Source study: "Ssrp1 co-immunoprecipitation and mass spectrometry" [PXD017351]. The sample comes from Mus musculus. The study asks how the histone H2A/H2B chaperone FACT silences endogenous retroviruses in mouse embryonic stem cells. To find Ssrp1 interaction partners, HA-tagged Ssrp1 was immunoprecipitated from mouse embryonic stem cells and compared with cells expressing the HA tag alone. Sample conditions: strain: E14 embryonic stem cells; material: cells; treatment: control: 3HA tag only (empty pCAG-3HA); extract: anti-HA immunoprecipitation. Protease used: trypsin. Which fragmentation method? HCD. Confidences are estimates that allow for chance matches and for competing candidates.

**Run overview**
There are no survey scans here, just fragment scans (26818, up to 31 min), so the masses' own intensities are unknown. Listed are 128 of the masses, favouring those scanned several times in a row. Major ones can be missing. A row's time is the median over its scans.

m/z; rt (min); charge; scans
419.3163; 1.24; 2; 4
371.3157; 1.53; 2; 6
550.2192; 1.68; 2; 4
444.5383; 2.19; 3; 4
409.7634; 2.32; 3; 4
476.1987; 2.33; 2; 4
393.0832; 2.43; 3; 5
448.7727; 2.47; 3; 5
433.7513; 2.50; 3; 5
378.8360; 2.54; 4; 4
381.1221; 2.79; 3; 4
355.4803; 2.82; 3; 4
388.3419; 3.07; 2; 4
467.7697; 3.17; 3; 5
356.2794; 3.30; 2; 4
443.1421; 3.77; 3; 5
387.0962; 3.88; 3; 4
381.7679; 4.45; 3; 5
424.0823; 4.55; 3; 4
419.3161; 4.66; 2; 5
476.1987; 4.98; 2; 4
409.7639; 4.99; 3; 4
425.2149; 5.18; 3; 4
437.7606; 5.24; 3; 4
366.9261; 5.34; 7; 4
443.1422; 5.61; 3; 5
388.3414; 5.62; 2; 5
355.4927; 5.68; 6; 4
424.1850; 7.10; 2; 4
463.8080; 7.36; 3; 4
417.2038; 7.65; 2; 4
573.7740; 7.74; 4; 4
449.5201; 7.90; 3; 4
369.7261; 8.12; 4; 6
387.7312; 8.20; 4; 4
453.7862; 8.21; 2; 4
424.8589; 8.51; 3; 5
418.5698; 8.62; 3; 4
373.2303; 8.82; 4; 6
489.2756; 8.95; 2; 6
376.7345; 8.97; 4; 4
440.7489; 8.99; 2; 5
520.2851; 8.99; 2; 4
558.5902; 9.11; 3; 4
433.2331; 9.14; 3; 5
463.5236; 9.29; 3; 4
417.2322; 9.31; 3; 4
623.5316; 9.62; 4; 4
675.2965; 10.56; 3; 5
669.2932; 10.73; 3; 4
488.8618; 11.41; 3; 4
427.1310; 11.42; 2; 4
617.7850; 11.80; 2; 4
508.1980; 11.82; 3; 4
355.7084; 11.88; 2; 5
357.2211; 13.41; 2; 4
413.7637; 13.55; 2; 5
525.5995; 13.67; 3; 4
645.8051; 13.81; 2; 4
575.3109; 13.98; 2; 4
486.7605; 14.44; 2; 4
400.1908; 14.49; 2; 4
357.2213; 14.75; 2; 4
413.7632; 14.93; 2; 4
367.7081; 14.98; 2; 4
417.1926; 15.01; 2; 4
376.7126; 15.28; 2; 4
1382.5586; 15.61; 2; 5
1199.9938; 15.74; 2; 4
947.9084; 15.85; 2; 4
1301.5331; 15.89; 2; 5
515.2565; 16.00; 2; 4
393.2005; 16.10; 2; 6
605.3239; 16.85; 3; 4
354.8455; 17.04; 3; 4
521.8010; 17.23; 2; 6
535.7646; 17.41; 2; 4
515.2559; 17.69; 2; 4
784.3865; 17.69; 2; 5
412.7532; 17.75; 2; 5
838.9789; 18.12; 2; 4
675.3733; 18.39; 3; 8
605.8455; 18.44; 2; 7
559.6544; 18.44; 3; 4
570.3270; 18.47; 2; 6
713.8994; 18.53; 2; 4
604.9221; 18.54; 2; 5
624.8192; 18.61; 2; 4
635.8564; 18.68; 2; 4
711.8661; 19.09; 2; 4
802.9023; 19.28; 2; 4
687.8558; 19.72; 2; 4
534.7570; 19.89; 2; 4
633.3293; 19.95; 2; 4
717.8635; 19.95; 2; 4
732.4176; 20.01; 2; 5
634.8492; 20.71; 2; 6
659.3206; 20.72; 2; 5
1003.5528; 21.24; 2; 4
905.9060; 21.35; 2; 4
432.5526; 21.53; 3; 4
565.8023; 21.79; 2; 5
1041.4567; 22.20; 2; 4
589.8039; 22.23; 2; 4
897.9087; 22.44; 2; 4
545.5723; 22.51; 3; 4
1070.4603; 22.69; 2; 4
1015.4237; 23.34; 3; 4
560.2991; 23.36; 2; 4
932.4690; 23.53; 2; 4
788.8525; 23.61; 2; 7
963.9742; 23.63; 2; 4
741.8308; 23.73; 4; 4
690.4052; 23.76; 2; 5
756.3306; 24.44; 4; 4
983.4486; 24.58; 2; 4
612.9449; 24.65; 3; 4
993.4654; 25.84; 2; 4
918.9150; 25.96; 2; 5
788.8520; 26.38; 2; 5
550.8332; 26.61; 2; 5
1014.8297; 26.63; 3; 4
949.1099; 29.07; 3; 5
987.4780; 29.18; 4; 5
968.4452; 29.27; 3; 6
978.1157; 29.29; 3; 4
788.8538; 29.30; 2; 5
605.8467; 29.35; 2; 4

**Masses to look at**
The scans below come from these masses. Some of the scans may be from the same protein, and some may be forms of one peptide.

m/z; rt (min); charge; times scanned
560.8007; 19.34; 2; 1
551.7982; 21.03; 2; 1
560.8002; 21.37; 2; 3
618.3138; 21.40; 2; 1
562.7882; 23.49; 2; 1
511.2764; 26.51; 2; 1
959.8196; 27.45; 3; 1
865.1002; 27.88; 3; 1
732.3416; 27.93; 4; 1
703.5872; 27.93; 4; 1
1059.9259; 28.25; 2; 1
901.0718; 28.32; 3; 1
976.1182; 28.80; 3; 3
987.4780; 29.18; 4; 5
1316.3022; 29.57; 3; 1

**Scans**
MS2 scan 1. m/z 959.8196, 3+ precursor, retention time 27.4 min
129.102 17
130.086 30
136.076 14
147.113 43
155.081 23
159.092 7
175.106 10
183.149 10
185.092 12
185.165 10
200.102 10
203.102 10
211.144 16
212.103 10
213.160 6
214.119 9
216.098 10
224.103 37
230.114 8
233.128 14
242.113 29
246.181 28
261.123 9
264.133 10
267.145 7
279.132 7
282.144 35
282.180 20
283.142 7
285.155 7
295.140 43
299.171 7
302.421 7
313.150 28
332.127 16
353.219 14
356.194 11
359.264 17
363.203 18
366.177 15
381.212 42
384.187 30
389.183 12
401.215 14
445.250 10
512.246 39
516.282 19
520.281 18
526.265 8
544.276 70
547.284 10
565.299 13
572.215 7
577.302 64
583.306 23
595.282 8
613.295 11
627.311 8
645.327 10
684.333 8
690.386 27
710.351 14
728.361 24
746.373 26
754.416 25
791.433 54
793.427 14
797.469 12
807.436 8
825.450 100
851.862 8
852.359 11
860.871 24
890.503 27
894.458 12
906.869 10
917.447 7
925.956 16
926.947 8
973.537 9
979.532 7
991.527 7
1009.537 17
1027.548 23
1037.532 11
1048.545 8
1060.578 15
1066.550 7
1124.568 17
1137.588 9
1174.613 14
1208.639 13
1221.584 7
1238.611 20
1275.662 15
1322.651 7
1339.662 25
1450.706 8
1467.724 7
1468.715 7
Match: TTPPSVYPLAPGSAAQTNSM[+15.9949]VTLGC[+58.0055]LVK
Probability: 90%
Source protein: Ig gamma-1 chain C region secreted form (Ighg1, P01868)
Fragment matches: 129.102 y1-H2O, 130.086 y1-NH3, 136.076 immonium Y, 147.113 y1, 175.106 a2, 185.092 b2-H2O, 203.102 b2, 212.103 int SAA-H2O, 216.098 int GSA, 224.103 int PGS-H2O, 230.114 int SAA, 242.113 int PGS, 246.181 y2, 282.144 b3-H2O, 282.180 int PLA, 313.150 int APGS, 332.127 int LGC[+58.0055], 359.264 y3, 381.212 int PPSV, 384.187 int PGSAA, 512.246 int PGSAAQ, 520.281 y4, 544.276 int PPSVY, 565.299 b6-H2O, 577.302 y5, 583.306 b6, 690.386 y6, 728.361 b7-H2O, 746.373 b7, 791.433 y7, 890.503 y8, 917.447 y18-NH3²⁺, 925.956 y18²⁺, 973.537 y9-CH4SO, 1009.537 b10-H2O, 1027.548 b10, 1037.532 y9, 1060.578 y10-CH4SO, 1066.550 y21²⁺, 1124.568 y10, 1174.613 y11-CH4SO, 1221.584 y11-NH3, 1238.611 y11, 1275.662 y12-CH4SO, 1339.662 y12, 1450.706 y13-NH3, 1467.724 y13, 1468.715 y13+i

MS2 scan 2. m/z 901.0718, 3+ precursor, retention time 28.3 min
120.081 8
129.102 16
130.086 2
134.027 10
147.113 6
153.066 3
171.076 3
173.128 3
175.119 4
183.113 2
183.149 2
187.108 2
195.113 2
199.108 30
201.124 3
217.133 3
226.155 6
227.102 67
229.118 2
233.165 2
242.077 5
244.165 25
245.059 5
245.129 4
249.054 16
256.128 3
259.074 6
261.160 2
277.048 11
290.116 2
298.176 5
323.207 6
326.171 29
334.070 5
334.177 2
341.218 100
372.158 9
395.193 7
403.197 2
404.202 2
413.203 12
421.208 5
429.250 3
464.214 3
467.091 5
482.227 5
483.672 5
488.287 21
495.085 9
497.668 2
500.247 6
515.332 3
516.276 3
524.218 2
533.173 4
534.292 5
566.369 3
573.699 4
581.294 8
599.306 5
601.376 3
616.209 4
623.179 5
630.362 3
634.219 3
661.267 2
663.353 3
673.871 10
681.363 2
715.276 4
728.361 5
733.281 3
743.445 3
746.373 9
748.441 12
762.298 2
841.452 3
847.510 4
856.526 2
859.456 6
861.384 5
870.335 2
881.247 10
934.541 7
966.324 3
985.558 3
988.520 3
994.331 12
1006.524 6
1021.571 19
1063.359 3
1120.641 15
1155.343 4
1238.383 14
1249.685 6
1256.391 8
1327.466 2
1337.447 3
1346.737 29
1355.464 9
Match: DC[+58.0055]GC[+58.0055]KPC[+58.0055]IC[+58.0055]TVPEVSSVFIFPPK
Probability: 90%
Source protein: Ig gamma-1 chain C region secreted form (Ighg1, P01868)
Fragment matches: 120.081 immonium F, 129.102 y1-H2O, 130.086 y1-NH3, 147.113 y1, 173.128 int TV-CO, 183.113 int TV-H2O, 187.108 int VS, 195.113 int PP, 199.108 int PE-CO, 201.124 int TV, 217.133 int FP-CO, 226.155 y2-H2O, 227.102 int PE, 229.118 int EV, 233.165 int FI-CO, 244.165 y2, 245.129 int FP, 249.054 a2, 259.074 int PC[+58.0055], 261.160 int FI, 277.048 b2, 290.116 int C[+58.0055]K, 298.176 int TVP, 323.207 y3-H2O, 326.171 int VPE, 334.070 b3, 334.177 int SVF, 341.218 y3, 372.158 int PC[+58.0055]I, 413.203 int PEVS, 421.208 int SSVF, 467.091 a4, 488.287 y4, 495.085 b4, 497.668 b8²⁺, 533.173 int PC[+58.0055]IC[+58.0055], 599.306 int PEVSSV, 601.376 y5, 623.179 b5, 634.219 int PC[+58.0055]IC[+58.0055]T, 673.871 y12²⁺, 748.441 y6, 847.510 y7, 881.247 b7, 934.541 y8, 994.331 b8, 1021.571 y9, 1120.641 y10, 1155.343 b9, 1238.383 b10-H2O, 1249.685 y11, 1256.391 b10, 1327.466 a11, 1337.447 b11-H2O, 1346.737 y12, 1355.464 b11

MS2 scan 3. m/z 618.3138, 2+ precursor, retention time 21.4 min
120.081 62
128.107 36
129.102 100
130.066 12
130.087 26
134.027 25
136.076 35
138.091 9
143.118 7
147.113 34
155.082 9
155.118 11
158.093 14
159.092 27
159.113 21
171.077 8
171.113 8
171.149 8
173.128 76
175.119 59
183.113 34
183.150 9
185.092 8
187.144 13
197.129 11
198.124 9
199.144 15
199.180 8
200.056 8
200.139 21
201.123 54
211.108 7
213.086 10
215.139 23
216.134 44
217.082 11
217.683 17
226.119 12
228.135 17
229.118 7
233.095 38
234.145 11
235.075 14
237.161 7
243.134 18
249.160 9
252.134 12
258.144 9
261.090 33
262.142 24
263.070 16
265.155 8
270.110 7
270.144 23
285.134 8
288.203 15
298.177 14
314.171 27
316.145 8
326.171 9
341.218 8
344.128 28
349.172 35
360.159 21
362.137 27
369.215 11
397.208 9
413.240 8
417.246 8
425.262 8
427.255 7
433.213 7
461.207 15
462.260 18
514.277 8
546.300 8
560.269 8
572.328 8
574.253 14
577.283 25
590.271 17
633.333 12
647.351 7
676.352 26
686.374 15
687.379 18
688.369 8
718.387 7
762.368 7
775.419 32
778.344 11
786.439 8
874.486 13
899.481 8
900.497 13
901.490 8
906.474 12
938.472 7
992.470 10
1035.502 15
Match: VTC[+58.0055]VVVDISKD
Probability: 90%
Source protein: Ig gamma-1 chain C region secreted form (Ighg1, P01868)
Fragment matches: 173.128 a2, 183.113 b2-H2O, 201.123 b2, 262.142 y2, 314.171 int VVD, 344.128 b3-H2O, 349.172 y3, 360.159 int C[+58.0055]VV, 362.137 b3, 413.240 int VVVD, 427.255 int VVDI, 433.213 a4, 461.207 b4, 462.260 y4, 577.283 y5, 676.352 y6, 775.419 y7, 874.486 y8, 1035.502 y9

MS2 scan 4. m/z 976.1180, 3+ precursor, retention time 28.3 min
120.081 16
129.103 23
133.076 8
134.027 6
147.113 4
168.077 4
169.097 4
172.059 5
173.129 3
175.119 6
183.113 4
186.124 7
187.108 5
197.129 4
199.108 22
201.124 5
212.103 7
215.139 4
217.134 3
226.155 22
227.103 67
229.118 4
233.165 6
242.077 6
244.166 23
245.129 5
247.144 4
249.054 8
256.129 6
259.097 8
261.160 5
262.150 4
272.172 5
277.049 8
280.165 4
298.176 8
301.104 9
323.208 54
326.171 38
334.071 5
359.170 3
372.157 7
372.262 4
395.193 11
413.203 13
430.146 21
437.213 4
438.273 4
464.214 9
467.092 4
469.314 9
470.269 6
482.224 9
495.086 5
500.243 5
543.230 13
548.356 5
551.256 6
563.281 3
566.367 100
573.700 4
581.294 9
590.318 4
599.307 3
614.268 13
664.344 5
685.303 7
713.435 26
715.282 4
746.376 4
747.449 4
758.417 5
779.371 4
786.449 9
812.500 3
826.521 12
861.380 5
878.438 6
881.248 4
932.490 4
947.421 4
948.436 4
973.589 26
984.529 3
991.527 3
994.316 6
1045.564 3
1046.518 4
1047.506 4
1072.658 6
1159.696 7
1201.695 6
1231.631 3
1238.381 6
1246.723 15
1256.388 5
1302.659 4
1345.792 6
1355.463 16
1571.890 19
Against scan 2, this peptide measures about 225.14 Da heavier. Shared peaks include scan 2's b2, b3, b4, b7, b10, b11, y1 and y2. Moved by the same mass: that scan's y3 to 566.367 (y5 here), y4 to 713.435 (y6 here), y5 to 826.521 (y7 here), y6 to 973.589 (y8 here), y7 to 1072.658 (y9 here).
Match: DC[+58.0055]GC[+58.0055]KPC[+58.0055]IC[+58.0055]TVPEVSSVFIFPPKPK
Probability: 90%
Source protein: Ig gamma-1 chain C region secreted form (Ighg1, P01868)
Fragment matches: 120.081 immonium F, 129.103 y1-H2O, 147.113 y1, 226.155 y2-H2O, 244.166 y2, 249.054 a2, 277.049 b2, 280.165 int TVP-H2O, 298.176 int TVP, 323.208 int PPK, 326.171 int VPE, 334.071 b3, 372.157 int PC[+58.0055]I, 372.262 y3, 413.203 int PEVS, 467.092 a4, 469.314 y4, 495.086 b4, 566.367 y5, 599.307 int PEVSSV, 713.435 y6, 786.449 y14²⁺, 826.521 y7, 881.248 b7, 973.589 y8, 1072.658 y9, 1159.696 y10, 1238.381 b10-H2O, 1246.723 y11, 1256.388 b10, 1345.792 y12, 1355.463 b11, 1571.890 y14

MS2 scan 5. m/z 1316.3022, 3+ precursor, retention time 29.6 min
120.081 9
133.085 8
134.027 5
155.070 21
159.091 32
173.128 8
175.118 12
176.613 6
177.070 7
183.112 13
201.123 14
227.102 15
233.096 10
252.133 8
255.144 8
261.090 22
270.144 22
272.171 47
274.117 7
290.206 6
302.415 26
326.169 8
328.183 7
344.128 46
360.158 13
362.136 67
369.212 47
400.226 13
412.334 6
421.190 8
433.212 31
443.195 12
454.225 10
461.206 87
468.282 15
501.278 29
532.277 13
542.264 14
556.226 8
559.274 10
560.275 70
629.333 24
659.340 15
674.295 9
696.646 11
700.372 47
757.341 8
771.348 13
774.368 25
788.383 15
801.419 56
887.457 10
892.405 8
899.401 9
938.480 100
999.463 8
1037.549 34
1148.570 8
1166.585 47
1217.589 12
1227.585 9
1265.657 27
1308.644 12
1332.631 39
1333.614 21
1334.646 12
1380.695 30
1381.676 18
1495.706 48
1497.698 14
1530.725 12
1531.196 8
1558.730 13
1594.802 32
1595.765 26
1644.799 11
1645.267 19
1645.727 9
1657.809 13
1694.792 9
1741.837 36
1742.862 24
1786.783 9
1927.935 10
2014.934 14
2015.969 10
Relative to scan 3, the neutral mass is about 2711.27 Da heavier. Shared peaks include scan 3's b2, b3 and b4.
Match: VTC[+58.0055]VVVDISKDDPEVQFSWFVDDVEVHTAQTQPR
Probability: 90%
Source protein: Ig gamma-1 chain C region secreted form (Ighg1, P01868)
Fragment matches: 120.081 immonium F, 159.091 immonium W, 173.128 a2, 175.118 y1, 183.112 b2-H2O, 201.123 b2, 227.102 int PE, 233.096 int C[+58.0055]V-CO, 255.144 y2-NH3, 261.090 int C[+58.0055]V, 272.171 y2, 274.117 int SW, 326.169 int PEV, 328.183 int VDI, 344.128 b3-H2O, 360.158 int C[+58.0055]VV, 362.136 b3, 400.226 y3, 433.212 a4, 443.195 b4-H2O, 454.225 int PEVQ, 461.206 b4, 501.278 y4, 532.277 a5, 542.264 b5-H2O, 560.275 b5, 629.333 y5, 659.340 b6, 700.372 y6, 771.348 b14-NH3²⁺, 774.368 b7, 801.419 y7, 887.457 b8, 938.480 y8, 999.463 y17-NH3²⁺, 1037.549 y9, 1148.570 y10-H2O, 1166.585 y10, 1217.589 b11, 1265.657 y11, 1332.631 b12, 1380.695 y12, 1495.706 y13, 1530.725 y26²⁺, 1558.730 b14, 1594.802 y14, 1644.799 y28²⁺, 1657.809 b15, 1741.837 y15, 1927.935 y16, 2014.934 y17

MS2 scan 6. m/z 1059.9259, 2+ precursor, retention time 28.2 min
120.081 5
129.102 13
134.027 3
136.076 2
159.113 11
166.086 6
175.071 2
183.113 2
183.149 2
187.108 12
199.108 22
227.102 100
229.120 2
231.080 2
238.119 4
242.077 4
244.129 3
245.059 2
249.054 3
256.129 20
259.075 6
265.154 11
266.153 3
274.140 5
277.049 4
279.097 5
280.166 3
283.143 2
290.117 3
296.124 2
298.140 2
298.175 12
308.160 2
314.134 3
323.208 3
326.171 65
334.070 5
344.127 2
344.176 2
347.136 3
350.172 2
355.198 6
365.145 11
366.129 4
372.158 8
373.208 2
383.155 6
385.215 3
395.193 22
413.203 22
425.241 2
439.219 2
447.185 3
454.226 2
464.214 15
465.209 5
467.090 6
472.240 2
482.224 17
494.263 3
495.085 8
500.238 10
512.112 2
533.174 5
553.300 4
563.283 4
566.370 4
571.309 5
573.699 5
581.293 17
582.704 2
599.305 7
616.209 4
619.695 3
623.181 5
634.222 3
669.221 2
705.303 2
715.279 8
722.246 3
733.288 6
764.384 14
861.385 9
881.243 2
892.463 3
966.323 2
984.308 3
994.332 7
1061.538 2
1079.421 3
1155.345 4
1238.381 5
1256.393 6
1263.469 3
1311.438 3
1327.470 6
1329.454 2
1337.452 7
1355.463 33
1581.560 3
Against scan 2, the neutral mass is about 582.36 Da lighter. Shared peaks include that scan's b3, b4, b5, b7, b8, b9, b10 and b11. Shifted by that mass: scan 2's y6 to 166.086 (y1 here), y7 to 265.154 (y2 here), y9 to 439.219 (y4 here), y12 to 764.384 (y7 here).
Match: DC[+58.0055]GC[+58.0055]KPC[+58.0055]IC[+58.0055]TVPEVSSVF
Probability: 90%
Source protein: Ig gamma-1 chain C region secreted form (Ighg1, P01868)
Fragment matches: 120.081 immonium F, 166.086 y1, 249.054 a2, 265.154 y2, 277.049 b2, 334.070 b3, 439.219 y4, 467.090 a4, 495.085 b4, 619.695 b10-H2O²⁺, 623.181 b5, 764.384 y7, 881.243 b7, 994.332 b8, 1155.345 b9, 1238.381 b10-H2O, 1256.393 b10, 1327.470 a11, 1337.452 b11-H2O, 1355.463 b11, 1581.560 b13

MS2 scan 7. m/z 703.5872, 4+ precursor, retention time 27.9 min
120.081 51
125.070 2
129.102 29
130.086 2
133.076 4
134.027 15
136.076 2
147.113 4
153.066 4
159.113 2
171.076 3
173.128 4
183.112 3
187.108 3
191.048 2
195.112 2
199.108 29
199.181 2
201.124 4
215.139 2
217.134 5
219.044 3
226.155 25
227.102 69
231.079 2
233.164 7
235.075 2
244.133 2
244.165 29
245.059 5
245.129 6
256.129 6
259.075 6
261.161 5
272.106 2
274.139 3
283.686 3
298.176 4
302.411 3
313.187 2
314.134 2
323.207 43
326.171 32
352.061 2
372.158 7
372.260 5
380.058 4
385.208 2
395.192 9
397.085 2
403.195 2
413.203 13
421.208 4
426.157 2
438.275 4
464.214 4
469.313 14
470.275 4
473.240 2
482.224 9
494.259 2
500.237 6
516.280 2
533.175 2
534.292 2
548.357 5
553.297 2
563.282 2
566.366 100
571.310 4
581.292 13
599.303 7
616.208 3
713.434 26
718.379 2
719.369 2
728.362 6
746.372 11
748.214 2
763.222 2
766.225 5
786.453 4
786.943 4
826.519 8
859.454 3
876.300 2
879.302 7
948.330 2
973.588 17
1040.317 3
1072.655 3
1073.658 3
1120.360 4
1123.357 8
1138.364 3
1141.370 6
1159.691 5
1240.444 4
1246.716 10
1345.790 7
Compared with scan 4, this peptide measures about 115.01 Da lighter. The peaks in common include scan 4's y6, y7, y8, y9, y10, y11, y12 and y14²⁺. Shifted by that mass: that scan's b7 to 766.225 (b6 here), b10 to 1141.370 (b9 here), b11 to 1240.444 (b10 here).
Match: C[+58.0055]GC[+58.0055]KPC[+58.0055]IC[+58.0055]TVPEVSSVFIFPPKPK
Probability: 90%
Source protein: Ig gamma-1 chain C region secreted form (Ighg1, P01868)
Fragment matches: 120.081 immonium F, 129.102 y1-H2O, 130.086 y1-NH3, 134.027 a1, 147.113 y1, 159.113 int VS-CO, 173.128 int TV-CO, 183.112 int TV-H2O, 187.108 int VS, 191.048 a2, 195.112 int PP, 199.108 int PE-CO, 201.124 int TV, 217.134 int FP-CO, 219.044 b2, 226.155 y2-H2O, 227.102 int PE, 231.079 int PC[+58.0055]-CO, 233.164 int FI-CO, 244.165 y2, 245.129 int FP, 256.129 int VSS-H2O, 259.075 int PC[+58.0055], 261.161 int FI, 274.139 int VSS, 283.686 y5²⁺, 298.176 int TVP, 323.207 int PPK, 326.171 int VPE, 352.061 a3, 372.158 int PC[+58.0055]I, 372.260 y3, 380.058 b3, 413.203 int PEVS, 421.208 int SSVF, 469.313 y4, 470.275 int FPPK, 500.237 int PEVSS, 533.175 int PC[+58.0055]IC[+58.0055], 566.366 y5, 599.303 int PEVSSV, 713.434 y6, 748.214 b6-H2O, 766.225 b6, 786.453 y14²⁺, 826.519 y7, 879.302 b7, 973.588 y8, 1040.317 b8, 1072.655 y9, 1073.658 y9+i, 1123.357 b9-H2O, 1141.370 b9, 1159.691 y10, 1240.444 b10, 1246.716 y11, 1345.790 y12

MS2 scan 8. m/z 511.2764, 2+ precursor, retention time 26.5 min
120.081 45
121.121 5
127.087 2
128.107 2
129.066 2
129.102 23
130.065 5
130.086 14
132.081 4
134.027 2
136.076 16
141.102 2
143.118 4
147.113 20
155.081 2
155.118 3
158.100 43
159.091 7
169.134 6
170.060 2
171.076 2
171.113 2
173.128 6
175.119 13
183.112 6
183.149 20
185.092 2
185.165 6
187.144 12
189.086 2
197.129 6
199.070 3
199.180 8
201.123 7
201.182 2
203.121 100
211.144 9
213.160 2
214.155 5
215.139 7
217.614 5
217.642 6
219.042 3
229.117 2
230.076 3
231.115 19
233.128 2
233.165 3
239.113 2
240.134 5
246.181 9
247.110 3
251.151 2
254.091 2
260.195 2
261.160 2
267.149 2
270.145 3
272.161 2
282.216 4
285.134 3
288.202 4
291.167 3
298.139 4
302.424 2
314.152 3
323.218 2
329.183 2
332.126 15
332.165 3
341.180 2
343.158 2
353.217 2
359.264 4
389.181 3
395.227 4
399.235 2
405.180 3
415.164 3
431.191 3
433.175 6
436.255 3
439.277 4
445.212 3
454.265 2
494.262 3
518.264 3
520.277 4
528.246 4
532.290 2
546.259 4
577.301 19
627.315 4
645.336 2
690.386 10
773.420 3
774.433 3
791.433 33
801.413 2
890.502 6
Against scan 1, the neutral mass is about 1855.90 Da lighter. Shared peaks include scan 1's y1, y2, y3, y4, y5, y6, y7 and y8.
Match: MVTLGC[+58.0055]LVK
Probability: 90%
Source protein: Ig gamma-1 chain C region secreted form (Ighg1, P01868)
Fragment matches: 129.102 y1-H2O, 130.086 y1-NH3, 147.113 y1, 203.121 a2, 231.115 b2, 246.181 y2, 272.161 int TLG, 314.152 b3-H2O, 332.126 int LGC[+58.0055], 332.165 b3, 359.264 y3, 433.175 int TLGC[+58.0055], 445.212 int LGC[+58.0055]L, 520.277 y4, 577.301 y5, 690.386 y6, 773.420 y7-H2O, 791.433 y7, 890.502 y8

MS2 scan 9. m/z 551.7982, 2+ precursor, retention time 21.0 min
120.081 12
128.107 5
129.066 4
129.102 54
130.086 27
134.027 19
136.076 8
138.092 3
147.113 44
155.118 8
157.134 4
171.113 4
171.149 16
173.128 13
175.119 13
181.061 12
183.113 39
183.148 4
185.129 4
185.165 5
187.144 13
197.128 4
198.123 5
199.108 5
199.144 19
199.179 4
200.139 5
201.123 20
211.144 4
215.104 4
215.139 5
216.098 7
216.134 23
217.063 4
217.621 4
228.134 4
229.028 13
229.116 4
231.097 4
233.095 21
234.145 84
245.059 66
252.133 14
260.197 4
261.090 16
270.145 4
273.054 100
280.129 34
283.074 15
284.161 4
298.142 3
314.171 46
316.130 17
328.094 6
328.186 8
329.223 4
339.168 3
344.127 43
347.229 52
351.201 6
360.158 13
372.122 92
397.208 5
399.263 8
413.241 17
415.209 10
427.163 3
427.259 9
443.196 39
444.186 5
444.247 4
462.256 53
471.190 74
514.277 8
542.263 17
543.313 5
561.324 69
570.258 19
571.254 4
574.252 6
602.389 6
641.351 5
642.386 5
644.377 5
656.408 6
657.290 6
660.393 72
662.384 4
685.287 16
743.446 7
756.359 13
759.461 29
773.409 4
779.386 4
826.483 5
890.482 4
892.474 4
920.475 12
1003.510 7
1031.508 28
Match: VT[-18.0106]C[+58.0055]VVVDISK
Probability: 40%
Source protein: Ig gamma-1 chain C region secreted form (Ighg1, P01868), if the peptide is right
Fragment matches: 129.102 y1-H2O, 130.086 y1-NH3, 147.113 y1, 155.118 a2, 183.113 b2, 216.134 y2-H2O, 234.145 y2, 314.171 int VVD, 316.130 a3, 328.186 int VDI, 344.127 b3, 347.229 y3, 360.158 int C[+58.0055]VV, 413.241 int VVVD, 443.196 b4, 444.247 y4-H2O, 462.256 y4, 542.263 b5, 543.313 y5-H2O, 561.324 y5, 642.386 y6-H2O, 660.393 y6, 756.359 b7, 759.461 y7, 920.475 y8, 1003.510 y9

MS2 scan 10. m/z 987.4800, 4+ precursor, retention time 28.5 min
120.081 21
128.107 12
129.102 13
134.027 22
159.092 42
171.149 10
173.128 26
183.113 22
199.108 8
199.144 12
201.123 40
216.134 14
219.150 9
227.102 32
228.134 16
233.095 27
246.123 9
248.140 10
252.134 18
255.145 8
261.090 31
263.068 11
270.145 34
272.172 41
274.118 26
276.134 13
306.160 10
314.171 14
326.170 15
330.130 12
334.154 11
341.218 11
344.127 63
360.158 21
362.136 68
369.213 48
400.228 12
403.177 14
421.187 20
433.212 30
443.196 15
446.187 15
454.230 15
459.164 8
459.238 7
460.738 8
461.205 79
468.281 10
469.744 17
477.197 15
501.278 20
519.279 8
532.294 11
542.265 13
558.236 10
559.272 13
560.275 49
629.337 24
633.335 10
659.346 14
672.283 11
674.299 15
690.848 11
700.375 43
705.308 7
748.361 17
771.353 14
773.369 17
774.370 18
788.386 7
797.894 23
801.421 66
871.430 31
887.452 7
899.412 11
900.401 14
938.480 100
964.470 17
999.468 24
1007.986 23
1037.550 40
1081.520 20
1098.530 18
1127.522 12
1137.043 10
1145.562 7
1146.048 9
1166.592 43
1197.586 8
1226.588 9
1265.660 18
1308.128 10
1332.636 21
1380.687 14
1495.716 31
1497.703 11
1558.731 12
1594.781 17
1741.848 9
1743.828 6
Same neutral mass as scan 5, in a different charge state. Recurring here: that scan's y8, y9, y10, y11, y12, y13, y14 and y15.
Match: VTC[+58.0055]VVVDISKDDPEVQFSWFVDDVEVHTAQTQPR
Probability: 90%
Source protein: Ig gamma-1 chain C region secreted form (Ighg1, P01868)
Fragment matches: 120.081 immonium F, 159.092 immonium W, 171.149 int VV-CO, 173.128 a2, 183.113 b2-H2O, 199.108 int PE-CO, 199.144 int VV, 201.123 b2, 216.134 int SK, 227.102 int PE, 228.134 int VQ, 233.095 int C[+58.0055]V-CO, 246.123 int SW-CO, 248.140 int QF-CO, 255.145 y2-NH3, 261.090 int C[+58.0055]V, 263.068 int TC[+58.0055], 272.172 y2, 274.118 int SW, 276.134 int QF, 306.160 int WF-CO, 314.171 int VVD, 326.170 int PEV, 330.130 int VDD, 334.154 int WF, 344.127 b3-H2O, 360.158 int C[+58.0055]VV, 362.136 b3, 400.228 y3, 403.177 int FSW-H2O, 421.187 int FSW, 433.212 a4, 443.196 b4-H2O, 446.187 int SKDD, 454.230 int PEVQ, 460.738 y8-H2O²⁺, 461.205 b4, 469.744 y8²⁺, 477.197 int FVDD, 501.278 y4, 519.279 y9²⁺, 542.265 b5-H2O, 560.275 b5, 629.337 y5, 633.335 y11²⁺, 659.346 b6, 690.848 y12²⁺, 700.375 y6, 748.361 y13²⁺, 771.353 b14-NH3²⁺, 774.370 b7, 797.894 y14²⁺, 801.421 y7, 871.430 y15²⁺, 887.452 b8, 938.480 y8, 964.470 y16²⁺, 999.468 y17-NH3²⁺, 1007.986 y17²⁺, 1037.550 y9, 1081.520 y18²⁺, 1137.043 y19-NH3²⁺, 1166.592 y10, 1226.588 b21²⁺, 1265.660 y11, 1308.128 y22²⁺, 1332.636 b12, 1380.687 y12, 1495.716 y13, 1558.731 b14, 1594.781 y14, 1741.848 y15

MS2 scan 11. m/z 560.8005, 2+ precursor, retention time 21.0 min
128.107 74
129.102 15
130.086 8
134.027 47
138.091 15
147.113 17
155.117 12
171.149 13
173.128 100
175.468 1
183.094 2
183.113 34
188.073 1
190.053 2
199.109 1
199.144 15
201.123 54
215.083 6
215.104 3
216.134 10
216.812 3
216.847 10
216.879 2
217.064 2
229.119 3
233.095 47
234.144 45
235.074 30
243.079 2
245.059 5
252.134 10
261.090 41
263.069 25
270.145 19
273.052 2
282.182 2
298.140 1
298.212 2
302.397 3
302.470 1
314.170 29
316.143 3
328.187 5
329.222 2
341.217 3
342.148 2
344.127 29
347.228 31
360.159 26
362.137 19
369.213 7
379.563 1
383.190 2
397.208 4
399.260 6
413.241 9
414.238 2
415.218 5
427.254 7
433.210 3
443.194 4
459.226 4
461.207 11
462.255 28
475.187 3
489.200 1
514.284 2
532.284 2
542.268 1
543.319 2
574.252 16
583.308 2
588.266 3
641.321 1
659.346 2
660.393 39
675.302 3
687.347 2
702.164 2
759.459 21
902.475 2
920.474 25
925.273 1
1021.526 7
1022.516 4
Compared with scan 3, the neutral mass is about 115.03 Da lighter. The peaks in common include scan 3's b2, b3 and b4. Moved by the same mass: that scan's y2 to 147.113 (y1 here), y3 to 234.144 (y2 here), y4 to 347.228 (y3 here), y5 to 462.255 (y4 here), y7 to 660.393 (y6 here).
Match: VTC[+58.0055]VVVDISK
Probability: 90%
Source protein: Ig gamma-1 chain C region secreted form (Ighg1, P01868)
Fragment matches: 129.102 y1-H2O, 130.086 y1-NH3, 147.113 y1, 171.149 int VV-CO, 173.128 a2, 183.113 b2-H2O, 199.144 int VV, 201.123 b2, 215.104 int VD, 216.134 y2-H2O, 229.119 int DI, 233.095 int C[+58.0055]V-CO, 234.144 y2, 235.074 int TC[+58.0055]-CO, 245.059 int TC[+58.0055]-H2O, 261.090 int C[+58.0055]V, 263.069 int TC[+58.0055], 298.212 int VVV, 314.170 int VVD, 328.187 int VDI, 344.127 b3-H2O, 347.228 y3, 360.159 int C[+58.0055]VV, 362.137 b3, 413.241 int VVVD, 415.218 int VDIS, 427.254 int VVDI, 433.210 a4, 443.194 b4-H2O, 459.226 int C[+58.0055]VVV, 461.207 b4, 462.255 y4, 542.268 b5-H2O, 659.346 b6, 660.393 y6, 759.459 y7, 920.474 y8, 1021.526 y9

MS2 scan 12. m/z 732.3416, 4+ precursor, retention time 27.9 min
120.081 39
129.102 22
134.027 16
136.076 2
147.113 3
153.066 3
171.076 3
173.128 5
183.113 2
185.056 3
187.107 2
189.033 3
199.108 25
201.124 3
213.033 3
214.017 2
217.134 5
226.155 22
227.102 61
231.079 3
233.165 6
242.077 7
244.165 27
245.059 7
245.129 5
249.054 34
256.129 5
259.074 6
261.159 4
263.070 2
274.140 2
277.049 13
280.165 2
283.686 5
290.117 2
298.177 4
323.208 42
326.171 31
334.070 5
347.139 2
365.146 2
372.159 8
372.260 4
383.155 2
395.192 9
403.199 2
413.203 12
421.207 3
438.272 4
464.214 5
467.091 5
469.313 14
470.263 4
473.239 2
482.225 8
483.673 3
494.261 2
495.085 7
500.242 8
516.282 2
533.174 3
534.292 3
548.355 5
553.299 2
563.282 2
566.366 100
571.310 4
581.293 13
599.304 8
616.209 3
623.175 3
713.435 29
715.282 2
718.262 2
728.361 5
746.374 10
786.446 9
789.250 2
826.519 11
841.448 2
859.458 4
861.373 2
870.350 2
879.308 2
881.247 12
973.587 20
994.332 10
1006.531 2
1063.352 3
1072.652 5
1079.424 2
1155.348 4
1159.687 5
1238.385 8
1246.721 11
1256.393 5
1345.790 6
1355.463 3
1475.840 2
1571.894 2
The same neutral mass as scan 4, in a different charge state and at about the same time. The peaks in common include that scan's y7, y8, y9, y10, y11, y12, y14 and y14²⁺.
Match: DC[+58.0055]GC[+58.0055]KPC[+58.0055]IC[+58.0055]TVPEVSSVFIFPPKPK
Probability: 90%
Source protein: Ig gamma-1 chain C region secreted form (Ighg1, P01868)
Fragment matches: 120.081 immonium F, 129.102 y1-H2O, 147.113 y1, 173.128 int TV-CO, 183.113 int TV-H2O, 187.107 int VS, 199.108 int PE-CO, 201.124 int TV, 217.134 int FP-CO, 226.155 y2-H2O, 227.102 int PE, 231.079 int PC[+58.0055]-CO, 233.165 int FI-CO, 244.165 y2, 245.059 int C[+58.0055]T-H2O, 245.129 int FP, 249.054 a2, 256.129 int VSS-H2O, 259.074 int PC[+58.0055], 261.159 int FI, 263.070 int C[+58.0055]T, 274.140 int VSS, 277.049 b2, 280.165 int TVP-H2O, 283.686 y5²⁺, 290.117 int C[+58.0055]K, 298.177 int TVP, 323.208 int PPK, 326.171 int VPE, 334.070 b3, 347.139 int GC[+58.0055]K, 372.159 int PC[+58.0055]I, 372.260 y3, 413.203 int PEVS, 421.207 int SSVF, 467.091 a4, 469.313 y4, 495.085 b4, 533.174 int PC[+58.0055]IC[+58.0055], 566.366 y5, 599.304 int PEVSSV, 623.175 b5, 713.435 y6, 786.446 y14²⁺, 826.519 y7, 881.247 b7, 973.587 y8, 994.332 b8, 1072.652 y9, 1155.348 b9, 1159.687 y10, 1238.385 b10-H2O, 1246.721 y11, 1256.393 b10, 1345.790 y12, 1355.463 b11, 1571.894 y14

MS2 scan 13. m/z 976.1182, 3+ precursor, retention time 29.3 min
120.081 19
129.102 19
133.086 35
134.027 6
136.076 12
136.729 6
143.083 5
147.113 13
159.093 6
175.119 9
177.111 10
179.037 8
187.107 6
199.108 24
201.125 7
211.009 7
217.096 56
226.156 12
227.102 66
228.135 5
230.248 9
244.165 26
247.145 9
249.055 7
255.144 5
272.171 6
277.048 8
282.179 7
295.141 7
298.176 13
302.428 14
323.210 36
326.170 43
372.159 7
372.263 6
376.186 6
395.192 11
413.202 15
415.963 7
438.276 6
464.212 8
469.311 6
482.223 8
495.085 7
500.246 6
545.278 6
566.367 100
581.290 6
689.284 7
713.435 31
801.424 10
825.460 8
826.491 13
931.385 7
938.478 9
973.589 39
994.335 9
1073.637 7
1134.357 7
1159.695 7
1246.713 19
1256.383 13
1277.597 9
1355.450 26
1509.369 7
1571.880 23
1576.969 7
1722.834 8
The same precursor as scan 4. The peaks in common include that scan's y3, y4, y5, y6, y8, y10, y11 and y14.
Match: DC[+58.0055]GC[+58.0055]KPC[+58.0055]IC[+58.0055]TVPEVSSVFIFPPKPK
Probability: 90%
Source protein: Ig gamma-1 chain C region secreted form (Ighg1, P01868)
Fragment matches: 120.081 immonium F, 129.102 y1-H2O, 147.113 y1, 226.156 y2-H2O, 244.165 y2, 249.055 a2, 277.048 b2, 298.176 int TVP, 323.210 int PPK, 326.170 int VPE, 372.159 int PC[+58.0055]I, 372.263 y3, 413.202 int PEVS, 469.311 y4, 495.085 b4, 566.367 y5, 713.435 y6, 973.589 y8, 994.335 b8, 1159.695 y10, 1246.713 y11, 1256.383 b10, 1355.450 b11, 1571.880 y14

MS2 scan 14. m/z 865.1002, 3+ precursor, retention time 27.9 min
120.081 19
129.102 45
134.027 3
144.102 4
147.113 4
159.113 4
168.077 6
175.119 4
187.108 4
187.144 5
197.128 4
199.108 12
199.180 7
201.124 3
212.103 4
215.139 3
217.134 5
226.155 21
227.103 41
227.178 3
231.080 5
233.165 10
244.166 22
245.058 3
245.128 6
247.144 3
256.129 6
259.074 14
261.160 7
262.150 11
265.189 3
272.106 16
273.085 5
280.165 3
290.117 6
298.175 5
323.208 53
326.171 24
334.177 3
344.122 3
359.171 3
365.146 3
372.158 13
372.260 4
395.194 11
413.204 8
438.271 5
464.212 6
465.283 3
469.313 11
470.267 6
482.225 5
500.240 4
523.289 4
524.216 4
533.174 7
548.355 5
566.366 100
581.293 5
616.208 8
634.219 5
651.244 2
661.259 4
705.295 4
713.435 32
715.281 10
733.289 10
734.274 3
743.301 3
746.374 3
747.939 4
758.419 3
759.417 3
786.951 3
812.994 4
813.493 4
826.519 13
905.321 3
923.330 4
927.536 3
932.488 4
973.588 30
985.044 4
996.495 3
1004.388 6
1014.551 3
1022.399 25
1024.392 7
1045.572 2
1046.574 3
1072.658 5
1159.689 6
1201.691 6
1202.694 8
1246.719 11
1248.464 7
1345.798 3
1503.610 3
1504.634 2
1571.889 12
Against scan 7, this peptide measures about 218.04 Da lighter. Recurring here: that scan's y5, y6, y7, y8, y9, y10, y11 and y12. Shifted by that mass: scan 7's b9 to 923.330 (b7 here), b10 to 1022.399 (b8 here).
Match: C[+58.0055]KPC[+58.0055]IC[+58.0055]TVPEVSSVFIFPPKPK
Probability: 90%
Source protein: Ig gamma-1 chain C region secreted form (Ighg1, P01868)
Fragment matches: 120.081 immonium F, 129.102 y1-H2O, 134.027 a1, 147.113 y1, 226.155 y2-H2O, 244.166 y2, 272.106 b2-H2O, 280.165 int TVP-H2O, 290.117 b2, 298.175 int TVP, 323.208 int PPK, 326.171 int VPE, 334.177 int SVF, 359.171 a3, 372.158 int PC[+58.0055]I, 372.260 y3, 413.204 int PEVS, 469.313 y4, 533.174 int PC[+58.0055]IC[+58.0055], 566.366 y5, 634.219 int PC[+58.0055]IC[+58.0055]T, 713.435 y6, 733.289 int PC[+58.0055]IC[+58.0055]TV, 826.519 y7, 905.321 b7-H2O, 923.330 b7, 973.588 y8, 1004.388 b8-H2O, 1014.551 y18-H2O²⁺, 1022.399 b8, 1072.658 y9, 1159.689 y10, 1246.719 y11, 1345.798 y12, 1503.610 b13-H2O, 1571.889 y14

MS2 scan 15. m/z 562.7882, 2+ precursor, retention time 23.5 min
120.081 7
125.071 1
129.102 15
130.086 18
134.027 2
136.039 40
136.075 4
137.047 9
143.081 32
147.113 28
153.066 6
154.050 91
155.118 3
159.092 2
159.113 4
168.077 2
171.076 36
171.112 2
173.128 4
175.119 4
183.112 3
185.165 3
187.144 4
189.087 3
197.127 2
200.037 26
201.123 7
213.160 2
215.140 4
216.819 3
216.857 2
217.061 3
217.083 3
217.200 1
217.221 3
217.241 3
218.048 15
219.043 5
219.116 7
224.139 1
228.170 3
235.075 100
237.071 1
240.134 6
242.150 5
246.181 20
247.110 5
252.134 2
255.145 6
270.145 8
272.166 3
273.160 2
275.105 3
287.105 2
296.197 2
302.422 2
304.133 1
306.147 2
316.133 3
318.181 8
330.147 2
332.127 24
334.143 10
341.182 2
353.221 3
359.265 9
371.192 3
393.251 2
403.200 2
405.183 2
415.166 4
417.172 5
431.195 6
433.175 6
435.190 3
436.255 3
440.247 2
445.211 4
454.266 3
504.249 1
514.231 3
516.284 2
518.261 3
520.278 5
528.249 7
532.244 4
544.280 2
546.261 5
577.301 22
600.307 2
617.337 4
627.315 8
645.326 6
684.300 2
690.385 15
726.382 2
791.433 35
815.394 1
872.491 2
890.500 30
Relative to scan 1, this peptide measures about 1752.88 Da lighter. The peaks in common include that scan's y1, y2, y3, y4, y5, y6, y7 and y8.
Match: SM[+15.9949]VTLGC[+58.0055]LVK
Probability: 90%
Source protein: Ig gamma-1 chain C region secreted form (Ighg1, P01868)
Fragment matches: 129.102 y1-H2O, 130.086 y1-NH3, 147.113 y1, 171.076 b2-CH4SO, 217.061 b2-H2O, 228.170 y2-H2O, 235.075 b2, 246.181 y2, 270.145 b3-CH4SO, 306.147 a3, 316.133 b3-H2O, 332.127 int LGC[+58.0055], 334.143 b3, 359.265 y3, 371.192 b4-CH4SO, 431.195 int GC[+58.0055]LV, 433.175 int TLGC[+58.0055], 435.190 b4, 445.211 int LGC[+58.0055]L, 520.278 y4, 577.301 y5, 690.385 y6, 791.433 y7, 815.394 b8-CH4SO, 872.491 y8-H2O, 890.500 y8

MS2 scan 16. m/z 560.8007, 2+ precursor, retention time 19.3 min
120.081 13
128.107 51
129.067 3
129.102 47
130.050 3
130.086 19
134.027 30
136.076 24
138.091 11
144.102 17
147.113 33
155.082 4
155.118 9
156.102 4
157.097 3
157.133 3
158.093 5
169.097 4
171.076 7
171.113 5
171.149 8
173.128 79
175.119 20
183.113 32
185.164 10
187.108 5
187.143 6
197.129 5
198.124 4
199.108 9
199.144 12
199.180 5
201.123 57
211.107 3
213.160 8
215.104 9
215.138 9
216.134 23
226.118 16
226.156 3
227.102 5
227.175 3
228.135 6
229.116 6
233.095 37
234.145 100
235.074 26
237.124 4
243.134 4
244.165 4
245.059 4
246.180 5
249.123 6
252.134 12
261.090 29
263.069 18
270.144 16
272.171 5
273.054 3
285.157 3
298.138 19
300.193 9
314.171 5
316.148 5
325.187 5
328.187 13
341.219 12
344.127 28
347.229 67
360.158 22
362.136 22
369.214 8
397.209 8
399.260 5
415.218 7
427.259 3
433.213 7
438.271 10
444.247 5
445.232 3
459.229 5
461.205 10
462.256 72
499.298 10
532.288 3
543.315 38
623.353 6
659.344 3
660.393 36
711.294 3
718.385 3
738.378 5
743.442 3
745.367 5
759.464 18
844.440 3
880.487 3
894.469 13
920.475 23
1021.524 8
The same precursor as scan 11, but 2 min earlier. The peaks in common include that scan's y1, y2, y3, y4, y6, y7, y8 and y9.
Match: VTC[+58.0055]VVVDISK
Probability: 90%
Source protein: Ig gamma-1 chain C region secreted form (Ighg1, P01868)
Fragment matches: 129.102 y1-H2O, 130.086 y1-NH3, 147.113 y1, 171.149 int VV-CO, 173.128 a2, 183.113 b2-H2O, 187.108 int VD-CO, 199.144 int VV, 201.123 b2, 215.104 int VD, 216.134 y2-H2O, 229.116 int DI, 233.095 int C[+58.0055]V-CO, 234.145 y2, 235.074 int TC[+58.0055]-CO, 245.059 int TC[+58.0055]-H2O, 261.090 int C[+58.0055]V, 263.069 int TC[+58.0055], 298.138 int DIS-H2O, 314.171 int VVD, 316.148 int DIS, 328.187 int VDI, 344.127 b3-H2O, 347.229 y3, 360.158 int C[+58.0055]VV, 362.136 b3, 415.218 int VDIS, 433.213 a4, 444.247 y4-H2O, 445.232 y4-NH3, 459.229 int C[+58.0055]VVV, 461.205 b4, 462.256 y4, 543.315 y5-H2O, 659.344 b6, 660.393 y6, 759.464 y7, 920.475 y8, 1021.524 y9

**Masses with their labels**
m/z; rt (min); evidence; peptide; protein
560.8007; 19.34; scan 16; VTC[+58.0055]VVVDISK; Ighg1
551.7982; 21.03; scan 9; VT[-18.0106]C[+58.0055]VVVDISK (only a guess); Ighg1, if the peptide is right
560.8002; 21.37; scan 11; VTC[+58.0055]VVVDISK; Ighg1
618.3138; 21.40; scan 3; VTC[+58.0055]VVVDISKD; Ighg1
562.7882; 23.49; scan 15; SM[+15.9949]VTLGC[+58.0055]LVK; Ighg1
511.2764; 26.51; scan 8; MVTLGC[+58.0055]LVK; Ighg1
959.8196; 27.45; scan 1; TTPPSVYPLAPGSAAQTNSM[+15.9949]VTLGC[+58.0055]LVK; Ighg1
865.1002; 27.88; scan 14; C[+58.0055]KPC[+58.0055]IC[+58.0055]TVPEVSSVFIFPPKPK; Ighg1
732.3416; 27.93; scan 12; DC[+58.0055]GC[+58.0055]KPC[+58.0055]IC[+58.0055]TVPEVSSVFIFPPKPK; Ighg1
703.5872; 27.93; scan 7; C[+58.0055]GC[+58.0055]KPC[+58.0055]IC[+58.0055]TVPEVSSVFIFPPKPK; Ighg1
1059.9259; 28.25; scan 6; DC[+58.0055]GC[+58.0055]KPC[+58.0055]IC[+58.0055]TVPEVSSVF; Ighg1
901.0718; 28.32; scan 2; DC[+58.0055]GC[+58.0055]KPC[+58.0055]IC[+58.0055]TVPEVSSVFIFPPK; Ighg1
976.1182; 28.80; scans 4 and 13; DC[+58.0055]GC[+58.0055]KPC[+58.0055]IC[+58.0055]TVPEVSSVFIFPPKPK; Ighg1
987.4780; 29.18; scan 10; VTC[+58.0055]VVVDISKDDPEVQFSWFVDDVEVHTAQTQPR; Ighg1
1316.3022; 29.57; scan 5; VTC[+58.0055]VVVDISKDDPEVQFSWFVDDVEVHTAQTQPR; Ighg1

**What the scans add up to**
- Scans 1, 2, 3, 4, 5, 6, 7, 8, 10, 11, 12, 13, 14, 15 and 16: 11 peptides of Ig gamma-1 chain C region secreted form (Ighg1, P01868). These scans cover residues 3-30, 101-125 and 136-169 of its 324 residues. Scan 9 may belong here too.